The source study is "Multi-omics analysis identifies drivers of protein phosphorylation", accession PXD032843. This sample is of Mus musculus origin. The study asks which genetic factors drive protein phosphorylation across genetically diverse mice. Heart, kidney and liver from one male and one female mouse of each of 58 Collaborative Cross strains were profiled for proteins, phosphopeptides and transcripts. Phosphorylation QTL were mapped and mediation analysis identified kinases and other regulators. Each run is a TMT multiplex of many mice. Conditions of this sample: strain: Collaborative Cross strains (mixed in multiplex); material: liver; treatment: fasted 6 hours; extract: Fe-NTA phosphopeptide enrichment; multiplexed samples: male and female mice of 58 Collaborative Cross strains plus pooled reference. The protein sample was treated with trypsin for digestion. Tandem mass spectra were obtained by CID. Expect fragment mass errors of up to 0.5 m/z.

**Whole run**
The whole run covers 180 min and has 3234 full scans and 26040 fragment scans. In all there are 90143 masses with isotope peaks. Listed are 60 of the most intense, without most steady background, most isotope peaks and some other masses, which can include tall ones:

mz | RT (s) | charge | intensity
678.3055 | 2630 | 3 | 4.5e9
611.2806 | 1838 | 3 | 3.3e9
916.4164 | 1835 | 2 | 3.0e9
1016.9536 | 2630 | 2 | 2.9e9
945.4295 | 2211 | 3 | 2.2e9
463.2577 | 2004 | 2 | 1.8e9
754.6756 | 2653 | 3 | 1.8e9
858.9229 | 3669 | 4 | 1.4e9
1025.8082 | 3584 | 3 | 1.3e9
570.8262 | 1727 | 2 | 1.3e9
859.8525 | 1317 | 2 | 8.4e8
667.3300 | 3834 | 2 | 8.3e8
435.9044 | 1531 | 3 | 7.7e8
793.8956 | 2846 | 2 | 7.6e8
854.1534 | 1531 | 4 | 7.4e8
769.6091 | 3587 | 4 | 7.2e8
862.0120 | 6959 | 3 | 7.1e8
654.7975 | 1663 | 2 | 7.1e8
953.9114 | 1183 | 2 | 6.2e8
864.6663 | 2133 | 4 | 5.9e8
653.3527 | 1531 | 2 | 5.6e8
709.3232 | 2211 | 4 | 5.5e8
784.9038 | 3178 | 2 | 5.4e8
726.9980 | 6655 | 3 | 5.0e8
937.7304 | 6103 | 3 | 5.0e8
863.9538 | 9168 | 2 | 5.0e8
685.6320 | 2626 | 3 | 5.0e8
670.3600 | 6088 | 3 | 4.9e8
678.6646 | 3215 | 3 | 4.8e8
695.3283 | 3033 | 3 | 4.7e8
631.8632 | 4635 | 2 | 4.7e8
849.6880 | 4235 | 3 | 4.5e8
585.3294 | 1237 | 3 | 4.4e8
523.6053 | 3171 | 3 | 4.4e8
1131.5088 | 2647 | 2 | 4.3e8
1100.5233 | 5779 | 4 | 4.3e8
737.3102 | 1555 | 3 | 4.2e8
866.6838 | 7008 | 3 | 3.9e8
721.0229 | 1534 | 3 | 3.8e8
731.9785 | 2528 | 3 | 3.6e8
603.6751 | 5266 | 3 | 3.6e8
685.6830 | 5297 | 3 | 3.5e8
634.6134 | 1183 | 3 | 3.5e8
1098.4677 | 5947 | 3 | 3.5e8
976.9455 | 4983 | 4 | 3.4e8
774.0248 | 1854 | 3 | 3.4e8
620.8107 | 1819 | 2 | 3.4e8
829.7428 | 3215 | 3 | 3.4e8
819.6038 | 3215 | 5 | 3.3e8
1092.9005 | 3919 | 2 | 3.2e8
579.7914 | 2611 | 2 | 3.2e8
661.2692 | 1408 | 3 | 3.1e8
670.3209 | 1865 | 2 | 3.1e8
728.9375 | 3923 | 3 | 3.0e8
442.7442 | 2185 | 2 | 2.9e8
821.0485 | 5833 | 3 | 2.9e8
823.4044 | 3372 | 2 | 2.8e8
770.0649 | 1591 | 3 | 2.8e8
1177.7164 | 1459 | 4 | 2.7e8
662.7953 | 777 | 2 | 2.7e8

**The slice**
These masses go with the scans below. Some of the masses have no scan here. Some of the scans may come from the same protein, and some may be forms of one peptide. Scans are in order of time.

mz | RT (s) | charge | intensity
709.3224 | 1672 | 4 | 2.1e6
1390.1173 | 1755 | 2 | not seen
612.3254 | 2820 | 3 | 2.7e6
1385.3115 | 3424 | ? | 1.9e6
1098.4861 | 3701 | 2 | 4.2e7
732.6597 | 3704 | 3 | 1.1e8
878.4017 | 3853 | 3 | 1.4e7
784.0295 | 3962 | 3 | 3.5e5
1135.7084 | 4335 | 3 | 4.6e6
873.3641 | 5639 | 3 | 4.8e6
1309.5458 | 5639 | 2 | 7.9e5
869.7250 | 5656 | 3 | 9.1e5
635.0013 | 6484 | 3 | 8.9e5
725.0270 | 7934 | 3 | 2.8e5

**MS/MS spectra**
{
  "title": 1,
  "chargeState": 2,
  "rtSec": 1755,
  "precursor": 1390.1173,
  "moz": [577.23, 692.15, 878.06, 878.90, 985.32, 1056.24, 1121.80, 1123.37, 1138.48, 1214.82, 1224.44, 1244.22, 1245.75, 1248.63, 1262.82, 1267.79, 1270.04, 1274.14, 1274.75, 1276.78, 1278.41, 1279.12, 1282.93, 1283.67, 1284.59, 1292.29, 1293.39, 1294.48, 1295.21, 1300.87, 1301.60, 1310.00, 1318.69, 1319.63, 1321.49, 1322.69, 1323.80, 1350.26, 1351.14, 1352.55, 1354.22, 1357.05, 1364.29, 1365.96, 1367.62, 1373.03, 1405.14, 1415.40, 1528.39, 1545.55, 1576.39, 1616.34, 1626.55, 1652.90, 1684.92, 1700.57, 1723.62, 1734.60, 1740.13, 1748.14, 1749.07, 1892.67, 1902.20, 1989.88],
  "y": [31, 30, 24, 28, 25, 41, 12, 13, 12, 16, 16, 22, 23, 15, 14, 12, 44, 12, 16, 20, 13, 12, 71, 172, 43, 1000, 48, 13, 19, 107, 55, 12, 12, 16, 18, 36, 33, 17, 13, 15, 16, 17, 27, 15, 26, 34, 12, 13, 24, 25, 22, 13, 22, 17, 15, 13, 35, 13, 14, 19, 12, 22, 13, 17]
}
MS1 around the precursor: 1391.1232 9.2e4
Ranking:
1. (tmt)-TARPNSEAPLS(ph)GS(ph)EDADDSNK(tmt) - 85%
2. anything else - 15%
From: Eukaryotic translation initiation factor 5B (Eif5b, Q05D44)
Assigned peaks: 577.23 y3, 692.15 y4, 878.06 y6, 985.32 b7, 1056.24 b8, 1528.39 y12-H3PO4, 1626.55 y12, 1723.62 y13, 1989.88 b17-H3PO4

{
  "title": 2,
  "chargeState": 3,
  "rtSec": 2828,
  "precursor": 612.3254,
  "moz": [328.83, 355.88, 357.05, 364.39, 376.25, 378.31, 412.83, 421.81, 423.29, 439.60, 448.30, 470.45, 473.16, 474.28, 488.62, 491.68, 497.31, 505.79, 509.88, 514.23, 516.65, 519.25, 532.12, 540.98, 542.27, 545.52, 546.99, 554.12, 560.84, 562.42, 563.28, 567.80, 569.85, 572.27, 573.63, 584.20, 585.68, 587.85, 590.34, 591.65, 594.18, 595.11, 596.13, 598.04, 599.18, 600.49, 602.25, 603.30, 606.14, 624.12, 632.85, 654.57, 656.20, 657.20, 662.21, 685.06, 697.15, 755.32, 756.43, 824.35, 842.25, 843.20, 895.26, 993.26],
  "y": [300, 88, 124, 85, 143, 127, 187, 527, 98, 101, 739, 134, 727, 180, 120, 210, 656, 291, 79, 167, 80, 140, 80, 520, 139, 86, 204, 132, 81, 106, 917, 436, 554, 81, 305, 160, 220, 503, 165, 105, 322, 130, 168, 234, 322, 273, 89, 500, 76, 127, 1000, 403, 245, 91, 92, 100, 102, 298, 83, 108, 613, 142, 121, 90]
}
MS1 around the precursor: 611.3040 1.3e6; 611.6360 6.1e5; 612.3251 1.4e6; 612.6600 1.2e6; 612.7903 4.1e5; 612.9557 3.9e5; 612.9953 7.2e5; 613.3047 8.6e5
Ranking:
1. (tmt)-FAAHVSPAQGS(ph)PK(tmt) - 99%
From: Transcription factor EB (Tfeb, Q9R210)
Assigned peaks: 328.83 b4 2+, 376.25 y1, 378.31 b5 2+, 421.81 b6 2+, 439.60 y6-H2O 2+ or y10 3+, 473.16 y2, 474.28 y2 M+1, 491.68 y8-H3PO4 2+, 497.31 y7 2+, 505.79 b8 2+, 519.25 b3, 540.98 y8 2+, 542.27 y3-H3PO4, 560.84 b9-H2O 2+, 569.85 b9 2+, 590.34 y9 2+, 599.18 y4-H3PO4, 606.14 prec-H2O 3+, 632.85 b11-H3PO4 2+, 656.20 b4, 657.20 b4 M+1, 697.15 y4, 755.32 b5, 756.43 b5 M+1, 824.35 b6-H2O, 842.25 b6, 843.20 b6 M+1, 993.26 y7

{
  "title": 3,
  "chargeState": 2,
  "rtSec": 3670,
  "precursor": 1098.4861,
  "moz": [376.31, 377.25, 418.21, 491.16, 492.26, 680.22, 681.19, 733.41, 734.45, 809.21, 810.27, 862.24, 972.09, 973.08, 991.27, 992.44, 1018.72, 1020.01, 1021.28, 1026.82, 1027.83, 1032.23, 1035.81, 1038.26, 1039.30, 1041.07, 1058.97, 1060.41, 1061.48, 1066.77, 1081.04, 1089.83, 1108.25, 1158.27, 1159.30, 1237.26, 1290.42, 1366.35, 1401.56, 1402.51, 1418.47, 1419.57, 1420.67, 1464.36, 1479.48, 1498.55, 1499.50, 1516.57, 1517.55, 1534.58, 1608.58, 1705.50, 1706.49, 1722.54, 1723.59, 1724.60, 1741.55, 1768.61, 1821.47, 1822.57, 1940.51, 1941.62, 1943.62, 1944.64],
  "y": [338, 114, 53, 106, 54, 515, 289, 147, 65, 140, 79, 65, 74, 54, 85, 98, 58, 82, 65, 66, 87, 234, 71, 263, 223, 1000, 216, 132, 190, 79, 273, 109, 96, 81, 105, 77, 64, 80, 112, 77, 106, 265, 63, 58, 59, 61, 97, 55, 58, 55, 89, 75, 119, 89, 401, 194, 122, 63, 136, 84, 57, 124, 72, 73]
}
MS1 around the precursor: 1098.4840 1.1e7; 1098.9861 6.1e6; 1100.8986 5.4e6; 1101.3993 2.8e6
Ranking:
1. (tmt)-TSFDENDS(ph)EELEDK(tmt) - 99%
From: Eukaryotic translation initiation factor 5B (Eif5b, Q05D44)
Assigned peaks: 376.31 y1, 377.25 y1 M+1, 418.21 b2, 491.16 y2, 680.22 b4, 681.19 b4 M+1, 733.41 y4, 734.45 y4 M+1, 809.21 b5, 810.27 b5 M+1, 862.24 y5, 991.27 y6, 1021.28 b7-NH3, 1038.26 b7, 1060.41 y7-H3PO4, 1158.27 y7, 1418.47 y10-H3PO4, 1498.55 y10-H2O, 1499.50 y10-NH3, 1516.57 y10, 1517.55 y10 M+1, 1705.50 b12, 1722.54 b13-H3PO4

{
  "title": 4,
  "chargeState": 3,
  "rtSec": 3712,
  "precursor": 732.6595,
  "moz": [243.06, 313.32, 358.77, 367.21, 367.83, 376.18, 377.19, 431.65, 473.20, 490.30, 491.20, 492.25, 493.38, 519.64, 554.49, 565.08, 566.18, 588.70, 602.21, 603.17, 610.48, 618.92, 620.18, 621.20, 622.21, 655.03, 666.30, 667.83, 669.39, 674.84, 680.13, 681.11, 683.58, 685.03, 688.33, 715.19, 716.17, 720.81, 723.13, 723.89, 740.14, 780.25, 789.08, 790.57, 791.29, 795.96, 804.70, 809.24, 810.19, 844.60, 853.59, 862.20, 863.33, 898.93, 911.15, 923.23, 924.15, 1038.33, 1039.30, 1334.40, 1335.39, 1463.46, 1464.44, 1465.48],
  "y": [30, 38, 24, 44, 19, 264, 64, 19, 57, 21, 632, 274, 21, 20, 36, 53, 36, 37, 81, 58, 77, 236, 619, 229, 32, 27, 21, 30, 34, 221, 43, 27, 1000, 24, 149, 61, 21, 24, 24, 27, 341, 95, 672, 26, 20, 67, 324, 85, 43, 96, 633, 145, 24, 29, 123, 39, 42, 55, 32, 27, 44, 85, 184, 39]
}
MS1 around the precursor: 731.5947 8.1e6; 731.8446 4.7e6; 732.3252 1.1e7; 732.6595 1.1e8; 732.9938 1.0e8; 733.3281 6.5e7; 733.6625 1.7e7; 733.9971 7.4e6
Same neutral mass as scan 3, in a different charge state. Recurring here: that scan's b4, b5, b7, y1 and y2.
Ranking:
1. (tmt)-TSFDENDS(ph)EELEDK(tmt) - 99%
From: Eukaryotic translation initiation factor 5B (Eif5b, Q05D44)
Assigned peaks: 367.21 y4 2+, 376.18 y1, 377.19 y1 M+1, 473.20 y2-H2O, 491.20 y2, 492.25 y2 M+1, 565.08 b3, 602.21 y3-H2O, 618.92 b9-H3PO4 2+, 620.18 y3, 621.20 y3 M+1, 667.83 b9 2+, 680.13 b4, 683.58 b10-H3PO4 2+, 723.13 b10-H2O 2+, 740.14 b11-H3PO4 2+, 780.25 b11-H2O 2+ or b11-NH3 2+, 789.08 b11 2+, 791.29 b5-H2O, 804.70 b12-H3PO4 2+, 809.24 b5, 810.19 b5 M+1, 853.59 b12 2+, 862.20 b13-H3PO4 2+ or y5, 911.15 b13 2+, 923.23 b6, 1038.33 b7, 1039.30 b7 M+1, 1334.40 b9, 1463.46 b10

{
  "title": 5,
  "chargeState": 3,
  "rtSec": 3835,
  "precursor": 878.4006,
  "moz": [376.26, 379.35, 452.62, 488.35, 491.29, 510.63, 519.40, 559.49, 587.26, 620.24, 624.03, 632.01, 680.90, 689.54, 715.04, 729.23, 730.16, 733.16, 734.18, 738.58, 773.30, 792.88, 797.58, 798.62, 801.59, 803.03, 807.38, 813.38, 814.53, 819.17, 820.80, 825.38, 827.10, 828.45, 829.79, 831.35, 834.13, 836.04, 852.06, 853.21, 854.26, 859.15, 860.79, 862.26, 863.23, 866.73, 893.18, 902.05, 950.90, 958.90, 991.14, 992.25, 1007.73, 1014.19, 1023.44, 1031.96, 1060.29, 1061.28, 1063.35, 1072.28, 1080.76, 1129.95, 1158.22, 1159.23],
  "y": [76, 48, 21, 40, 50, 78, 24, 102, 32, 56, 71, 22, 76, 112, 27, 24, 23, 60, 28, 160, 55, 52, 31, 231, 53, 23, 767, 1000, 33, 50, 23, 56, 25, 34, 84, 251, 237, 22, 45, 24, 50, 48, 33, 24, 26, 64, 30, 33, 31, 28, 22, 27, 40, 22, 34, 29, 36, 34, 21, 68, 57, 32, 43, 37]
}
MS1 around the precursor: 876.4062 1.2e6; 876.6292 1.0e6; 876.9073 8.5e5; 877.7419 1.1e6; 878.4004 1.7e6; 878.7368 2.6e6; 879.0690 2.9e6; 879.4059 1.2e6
Compared with scan 4, this peptide measures about 437.22 Da heavier. Shared peaks include that scan's y1, y2 and y3.
Ranking:
1. (tmt)-K(tmt)TS(ph)FDENDS(ph)EELEDK(tmt) - 70%
2. (tmt)-K(tmt)T(ph)SFDENDS(ph)EELEDK(tmt) - 30%
These differ only in where the modification sits.
From: Eukaryotic translation initiation factor 5B (Eif5b, Q05D44)
Assigned peaks, assuming the first: 376.26 y1, 379.35 b3-H3PO4 2+, 491.29 y2, 559.49 b5 2+ or a1, 587.26 b1, 620.24 y3, 632.01 b7-H3PO4 2+, 689.54 b8-H3PO4 2+, 738.58 b8 2+, 807.38 y11-H2O 2+, 902.05 b11-H3PO4 2+

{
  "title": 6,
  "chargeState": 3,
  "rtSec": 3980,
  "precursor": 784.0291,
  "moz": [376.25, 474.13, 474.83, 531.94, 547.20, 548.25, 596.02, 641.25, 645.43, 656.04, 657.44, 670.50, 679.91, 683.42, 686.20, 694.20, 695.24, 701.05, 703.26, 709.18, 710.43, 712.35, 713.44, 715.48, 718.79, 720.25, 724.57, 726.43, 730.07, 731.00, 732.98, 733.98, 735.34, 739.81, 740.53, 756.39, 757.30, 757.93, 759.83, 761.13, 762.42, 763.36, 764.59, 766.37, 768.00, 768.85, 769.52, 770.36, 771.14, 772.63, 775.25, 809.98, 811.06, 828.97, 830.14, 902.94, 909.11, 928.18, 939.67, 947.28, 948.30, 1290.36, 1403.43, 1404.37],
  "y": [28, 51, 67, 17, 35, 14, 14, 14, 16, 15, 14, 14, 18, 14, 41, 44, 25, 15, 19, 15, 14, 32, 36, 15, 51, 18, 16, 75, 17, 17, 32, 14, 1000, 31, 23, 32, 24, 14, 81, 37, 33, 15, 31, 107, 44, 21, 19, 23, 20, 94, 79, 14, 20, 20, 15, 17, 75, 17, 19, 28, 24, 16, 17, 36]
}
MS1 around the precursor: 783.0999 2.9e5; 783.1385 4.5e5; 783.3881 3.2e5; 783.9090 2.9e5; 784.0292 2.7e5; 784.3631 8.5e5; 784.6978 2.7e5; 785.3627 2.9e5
Ranking:
1. (tmt)-SDSS(ph)LETMENPGVM(ox)GNK(tmt) - 40%
2. (tmt)-SDS(ph)SLETMENPGVM(ox)GNK(tmt) - 30%
3. (tmt)-S(ph)DSSLETMENPGVM(ox)GNK(tmt) - 15%
4. anything else - 15%
These differ only in where the modification sits.
From: Phosphatidylinositide phosphatase SAC2 (Inpp5f, Q8CDA1)
Assigned peaks, assuming the first: 376.25 y1, 474.13 y7 2+, 547.20 y3, 548.25 y3 M+1, 686.20 b4, 694.20 y4, 695.24 y4 M+1, 770.36 b12-H2O 2+, 775.25 y5-H2O, 828.97 b13 2+, 947.28 y7

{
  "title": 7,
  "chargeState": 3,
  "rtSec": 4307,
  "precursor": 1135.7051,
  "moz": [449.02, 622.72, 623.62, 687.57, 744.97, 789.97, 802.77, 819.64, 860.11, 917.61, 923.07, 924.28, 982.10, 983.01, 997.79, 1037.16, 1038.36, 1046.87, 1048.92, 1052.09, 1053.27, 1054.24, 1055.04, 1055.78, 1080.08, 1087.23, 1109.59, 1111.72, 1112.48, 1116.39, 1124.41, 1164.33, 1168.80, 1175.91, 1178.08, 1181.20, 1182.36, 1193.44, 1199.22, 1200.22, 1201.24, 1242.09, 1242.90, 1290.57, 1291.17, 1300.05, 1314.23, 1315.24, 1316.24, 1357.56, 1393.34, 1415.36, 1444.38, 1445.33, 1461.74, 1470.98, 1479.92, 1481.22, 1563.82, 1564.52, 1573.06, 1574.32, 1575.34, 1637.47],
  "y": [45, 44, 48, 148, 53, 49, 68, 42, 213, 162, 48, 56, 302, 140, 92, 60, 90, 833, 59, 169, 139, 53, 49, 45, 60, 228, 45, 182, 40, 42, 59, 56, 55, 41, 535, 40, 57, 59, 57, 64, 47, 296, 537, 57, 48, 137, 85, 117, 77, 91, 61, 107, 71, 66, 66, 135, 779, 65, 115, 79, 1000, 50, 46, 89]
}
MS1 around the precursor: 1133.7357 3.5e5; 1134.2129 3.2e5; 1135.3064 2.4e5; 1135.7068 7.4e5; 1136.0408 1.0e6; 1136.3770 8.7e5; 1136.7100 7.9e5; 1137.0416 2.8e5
Ranking:
1. (tmt)-AIHS(ph)S(ph)DEDEDDDDEEDFEDDDEWED - 99%
From: Actin nucleation-promoting factor WASL (Wasl, Q91YD9)
Assigned peaks: 449.02 y3, 622.72 b8 2+, 687.57 b9 2+, 744.97 b10 2+, 860.11 b12 2+, 917.61 b13 2+, 982.10 b14 2+, 997.79 b15-H3PO4 2+, 1052.09 y8, 1053.27 y8 M+1, 1199.22 y9, 1242.09 b18 2+, 1290.57 b19-H2O 2+, 1314.23 y10

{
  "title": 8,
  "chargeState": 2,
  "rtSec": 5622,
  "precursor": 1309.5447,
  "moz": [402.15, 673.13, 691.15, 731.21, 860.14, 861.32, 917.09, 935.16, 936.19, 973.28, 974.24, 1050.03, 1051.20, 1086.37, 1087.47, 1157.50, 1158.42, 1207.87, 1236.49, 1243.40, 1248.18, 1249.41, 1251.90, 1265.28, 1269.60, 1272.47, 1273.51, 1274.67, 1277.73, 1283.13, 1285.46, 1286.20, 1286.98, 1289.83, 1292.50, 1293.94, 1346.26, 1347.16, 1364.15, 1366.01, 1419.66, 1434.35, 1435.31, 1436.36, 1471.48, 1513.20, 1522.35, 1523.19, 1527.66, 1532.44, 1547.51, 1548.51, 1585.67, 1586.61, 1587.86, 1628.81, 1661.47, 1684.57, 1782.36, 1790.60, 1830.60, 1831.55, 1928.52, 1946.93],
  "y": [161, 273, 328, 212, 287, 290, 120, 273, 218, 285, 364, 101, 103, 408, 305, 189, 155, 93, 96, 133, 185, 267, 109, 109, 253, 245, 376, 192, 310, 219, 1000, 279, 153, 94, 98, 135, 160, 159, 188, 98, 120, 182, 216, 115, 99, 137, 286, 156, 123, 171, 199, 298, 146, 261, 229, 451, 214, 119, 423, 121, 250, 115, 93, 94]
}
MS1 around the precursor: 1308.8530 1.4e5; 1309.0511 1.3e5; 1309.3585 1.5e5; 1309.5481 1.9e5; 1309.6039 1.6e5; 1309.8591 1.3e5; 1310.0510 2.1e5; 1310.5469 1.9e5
Ranking:
1. (tmt)-GDSIEEILADS(ph)EDEDEEEER - 99%
From: RRP12-like protein (Rrp12, Q6P5B0)
Assigned peaks: 402.15 b2, 673.13 y5-H2O, 691.15 y5, 731.21 b5, 860.14 b6, 917.09 y7-H2O, 935.16 y7, 973.28 b7, 1086.37 b8, 1087.47 b8 M+1, 1157.50 b9, 1158.42 b9 M+1, 1248.18 y10-H3PO4, 1272.47 b10, 1346.26 y10, 1347.16 y10 M+1, 1434.35 y12-H3PO4, 1532.44 y12, 1547.51 y13-H3PO4, 1585.67 b13-H3PO4

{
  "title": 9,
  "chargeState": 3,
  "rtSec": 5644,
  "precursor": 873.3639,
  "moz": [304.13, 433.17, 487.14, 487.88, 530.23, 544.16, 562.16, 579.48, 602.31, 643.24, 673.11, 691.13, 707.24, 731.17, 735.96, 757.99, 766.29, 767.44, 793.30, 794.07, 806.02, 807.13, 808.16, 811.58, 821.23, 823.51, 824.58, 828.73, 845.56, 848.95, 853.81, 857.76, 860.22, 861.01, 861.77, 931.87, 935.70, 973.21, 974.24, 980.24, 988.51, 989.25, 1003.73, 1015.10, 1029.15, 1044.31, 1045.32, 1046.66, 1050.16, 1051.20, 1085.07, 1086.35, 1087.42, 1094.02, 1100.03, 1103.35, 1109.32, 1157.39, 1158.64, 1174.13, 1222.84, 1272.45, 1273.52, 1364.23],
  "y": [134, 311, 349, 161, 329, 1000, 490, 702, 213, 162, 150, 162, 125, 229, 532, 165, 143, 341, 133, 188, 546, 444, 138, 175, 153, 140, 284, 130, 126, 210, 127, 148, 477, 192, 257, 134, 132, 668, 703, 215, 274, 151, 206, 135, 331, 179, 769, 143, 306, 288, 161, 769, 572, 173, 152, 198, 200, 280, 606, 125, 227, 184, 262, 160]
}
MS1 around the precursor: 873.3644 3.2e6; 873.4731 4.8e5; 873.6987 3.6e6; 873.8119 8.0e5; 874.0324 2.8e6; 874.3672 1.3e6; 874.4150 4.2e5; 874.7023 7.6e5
The same neutral mass as scan 8, in a different charge state and at about the same time. The peaks in common include that scan's b6, b7, b8, b9, b10 and y5.
Ranking:
1. (tmt)-GDSIEEILADS(ph)EDEDEEEER - 99%
From: RRP12-like protein (Rrp12, Q6P5B0)
Assigned peaks: 304.13 y2, 433.17 y3, 562.16 y4, 602.31 b4, 673.11 y5-H2O, 691.13 y5, 731.17 b5 or y11 2+, 735.96 b12-H3PO4 2+, 793.30 b13-H3PO4 2+, 806.02 y6, 823.51 y13 2+, 857.76 b14-H3PO4 2+, 860.22 b6, 973.21 b7, 1029.15 b16 2+, 1044.31 b17-H3PO4 2+, 1050.16 y8, 1086.35 b8, 1087.42 b8 M+1, 1109.32 y18 2+ or b18-H3PO4 2+, 1157.39 b9, 1272.45 b10

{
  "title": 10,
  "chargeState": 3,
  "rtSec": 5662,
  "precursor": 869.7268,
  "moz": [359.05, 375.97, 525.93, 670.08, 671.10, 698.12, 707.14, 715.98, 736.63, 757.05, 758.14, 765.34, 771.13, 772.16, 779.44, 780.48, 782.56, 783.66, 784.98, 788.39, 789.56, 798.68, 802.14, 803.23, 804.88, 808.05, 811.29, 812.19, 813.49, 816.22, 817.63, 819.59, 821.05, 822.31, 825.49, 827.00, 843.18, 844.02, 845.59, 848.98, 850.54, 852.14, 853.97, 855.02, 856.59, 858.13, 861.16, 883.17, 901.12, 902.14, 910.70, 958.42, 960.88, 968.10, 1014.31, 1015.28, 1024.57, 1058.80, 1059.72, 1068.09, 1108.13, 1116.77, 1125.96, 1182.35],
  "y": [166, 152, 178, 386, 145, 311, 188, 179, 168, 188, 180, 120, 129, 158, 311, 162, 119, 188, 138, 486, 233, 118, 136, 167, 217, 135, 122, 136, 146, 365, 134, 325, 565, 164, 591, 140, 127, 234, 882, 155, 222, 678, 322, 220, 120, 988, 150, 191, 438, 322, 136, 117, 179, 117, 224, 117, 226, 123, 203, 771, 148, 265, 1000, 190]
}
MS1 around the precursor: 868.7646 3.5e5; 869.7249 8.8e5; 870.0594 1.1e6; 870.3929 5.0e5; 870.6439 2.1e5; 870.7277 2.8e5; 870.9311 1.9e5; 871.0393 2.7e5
Ranking:
1. (ac)-TTLDSNNNTGGVITYIGSSGSS(ph)PSR - 75%
2. (ac)-TTLDSNNNTGGVITYIGSSGS(ph)SPSR - 10%
3. (ac)-TTLDSNNNTGGVITYIGSS(ph)GSSPSR - 5%
These differ only in where the modification sits.
From: Nuclear receptor subfamily 1 group D member 1 (Nr1d1, Q3UV55)
Assigned peaks, assuming the first: 359.05 y3, 525.93 y4, 670.08 y6, 671.10 y6 M+1, 715.98 b14 2+, 757.05 y7, 771.13 b7-NH3, 788.39 b15-H2O 2+ or b7, 803.23 y9-H3PO4 or y16 2+, 844.02 y8, 853.97 b16 2+, 883.17 y9-H2O, 901.12 y9, 910.70 y18 2+, 1014.31 y10, 1015.28 y10 M+1, 1024.57 y20 2+, 1068.09 y21 2+, 1125.96 y22 2+, 1182.35 y23 2+

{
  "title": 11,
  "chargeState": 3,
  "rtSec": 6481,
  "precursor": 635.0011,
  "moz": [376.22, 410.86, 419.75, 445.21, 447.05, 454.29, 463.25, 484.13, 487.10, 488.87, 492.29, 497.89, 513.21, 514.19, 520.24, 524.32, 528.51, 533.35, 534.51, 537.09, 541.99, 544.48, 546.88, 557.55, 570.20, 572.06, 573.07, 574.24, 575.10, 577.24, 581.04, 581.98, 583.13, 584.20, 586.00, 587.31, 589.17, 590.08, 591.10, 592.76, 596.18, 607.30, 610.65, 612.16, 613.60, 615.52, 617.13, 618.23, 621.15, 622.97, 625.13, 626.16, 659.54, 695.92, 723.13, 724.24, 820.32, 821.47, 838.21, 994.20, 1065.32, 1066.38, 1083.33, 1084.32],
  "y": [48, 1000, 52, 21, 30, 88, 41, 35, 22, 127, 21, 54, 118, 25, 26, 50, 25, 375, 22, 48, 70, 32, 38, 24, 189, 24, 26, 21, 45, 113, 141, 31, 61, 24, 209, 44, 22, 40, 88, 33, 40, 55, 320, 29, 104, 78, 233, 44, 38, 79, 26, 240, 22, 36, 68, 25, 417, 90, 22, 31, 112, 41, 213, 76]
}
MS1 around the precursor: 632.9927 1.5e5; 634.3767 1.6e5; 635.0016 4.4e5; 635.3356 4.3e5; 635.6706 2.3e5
Ranking:
1. (tmt)-NLS(ph)LTSSAPPLPSPGR - 35%
2. (tmt)-NLSLTS(ph)SAPPLPSPGR - 25%
3. (tmt)-NLSLT(ph)SSAPPLPSPGR - 20%
4. (tmt)-NLSLTSS(ph)APPLPSPGR - 5%
These differ only in where the modification sits.
From: WAS/WASL-interacting protein family member 1 (Wipf1, Q8K1I7)
Assigned peaks, assuming the first: 410.86 y8 2+, 513.21 y5, 514.19 y5 M+1, 533.35 y11 2+, 591.10 b9 2+, 596.18 a3, 626.16 y6, 723.13 y7, 724.24 y7 M+1, 820.32 y8, 821.47 y8 M+1, 838.21 b5, 1065.32 y11, 1066.38 y11 M+1, 1083.33 b8, 1084.32 b8 M+1

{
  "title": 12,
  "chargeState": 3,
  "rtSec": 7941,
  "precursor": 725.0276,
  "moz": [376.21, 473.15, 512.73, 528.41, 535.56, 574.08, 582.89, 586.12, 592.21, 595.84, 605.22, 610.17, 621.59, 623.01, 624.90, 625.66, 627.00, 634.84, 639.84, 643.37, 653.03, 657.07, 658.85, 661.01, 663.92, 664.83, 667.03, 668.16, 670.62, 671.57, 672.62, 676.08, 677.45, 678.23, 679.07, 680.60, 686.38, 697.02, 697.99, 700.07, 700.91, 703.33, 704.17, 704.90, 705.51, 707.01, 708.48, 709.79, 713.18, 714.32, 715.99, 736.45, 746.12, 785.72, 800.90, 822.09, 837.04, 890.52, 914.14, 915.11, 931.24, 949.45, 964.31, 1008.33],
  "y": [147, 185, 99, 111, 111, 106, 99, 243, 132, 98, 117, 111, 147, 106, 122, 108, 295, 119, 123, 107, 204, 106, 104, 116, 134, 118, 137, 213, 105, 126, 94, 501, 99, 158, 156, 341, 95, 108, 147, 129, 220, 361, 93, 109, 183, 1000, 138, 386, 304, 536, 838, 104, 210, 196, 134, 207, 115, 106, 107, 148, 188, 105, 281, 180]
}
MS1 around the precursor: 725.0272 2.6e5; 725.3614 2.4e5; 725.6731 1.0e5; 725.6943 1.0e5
Ranking:
1. (tmt)-LNSVVGEY(ph)ANAC(cam)LQVAR - 65%
2. (tmt)-LNS(ph)VVGEYANAC(cam)LQVAR - 25%
These differ only in where the modification sits.
From: Isoamyl acetate-hydrolyzing esterase 1 homolog (Iah1, Q9DB29)
Assigned peaks, assuming the first: 473.15 y4, 586.12 y5 or b8 2+, 621.59 b9 2+, 623.01 y10 2+, 714.32 b11 2+, 715.99 y12 2+, 746.12 y6, 931.24 y8, 964.31 b15 2+

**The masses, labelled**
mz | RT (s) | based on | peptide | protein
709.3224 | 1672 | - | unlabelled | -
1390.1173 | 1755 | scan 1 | (tmt)-TARPNSEAPLS(ph)GS(ph)EDADDSNK(tmt) | Eif5b
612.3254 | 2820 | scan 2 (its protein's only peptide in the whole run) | (tmt)-FAAHVSPAQGS(ph)PK(tmt) | Tfeb (rests on one peptide)
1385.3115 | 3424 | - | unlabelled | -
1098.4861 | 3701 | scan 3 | (tmt)-TSFDENDS(ph)EELEDK(tmt) | Eif5b
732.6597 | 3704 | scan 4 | (tmt)-TSFDENDS(ph)EELEDK(tmt) | Eif5b
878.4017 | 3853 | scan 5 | (tmt)-K(tmt)TS(ph)FDENDS(ph)EELEDK(tmt) (site uncertain) | Eif5b
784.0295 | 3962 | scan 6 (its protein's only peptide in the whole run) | (tmt)-SDSS(ph)LETMENPGVM(ox)GNK(tmt) (site uncertain) | Inpp5f (rests on one peptide)
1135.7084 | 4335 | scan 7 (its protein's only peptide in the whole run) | (tmt)-AIHS(ph)S(ph)DEDEDDDDEEDFEDDDEWED | Wasl (rests on one peptide)
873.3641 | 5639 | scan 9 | (tmt)-GDSIEEILADS(ph)EDEDEEEER | Rrp12
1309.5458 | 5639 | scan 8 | (tmt)-GDSIEEILADS(ph)EDEDEEEER | Rrp12
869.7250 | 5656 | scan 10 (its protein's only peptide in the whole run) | (ac)-TTLDSNNNTGGVITYIGSSGSS(ph)PSR (site uncertain) | Nr1d1 (rests on one peptide)
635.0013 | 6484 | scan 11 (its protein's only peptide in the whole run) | (tmt)-NLS(ph)LTSSAPPLPSPGR (site uncertain) | Wipf1 (rests on one peptide)
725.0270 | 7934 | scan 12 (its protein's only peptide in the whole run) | (tmt)-LNSVVGEY(ph)ANAC(cam)LQVAR (site uncertain) | Iah1 (rests on one peptide)

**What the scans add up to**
- Scans 1, 3, 4 and 5: 3 peptides of Eukaryotic translation initiation factor 5B (Eif5b, Q05D44). These scans cover residues 106-120 and 127-147 of its 1216 residues.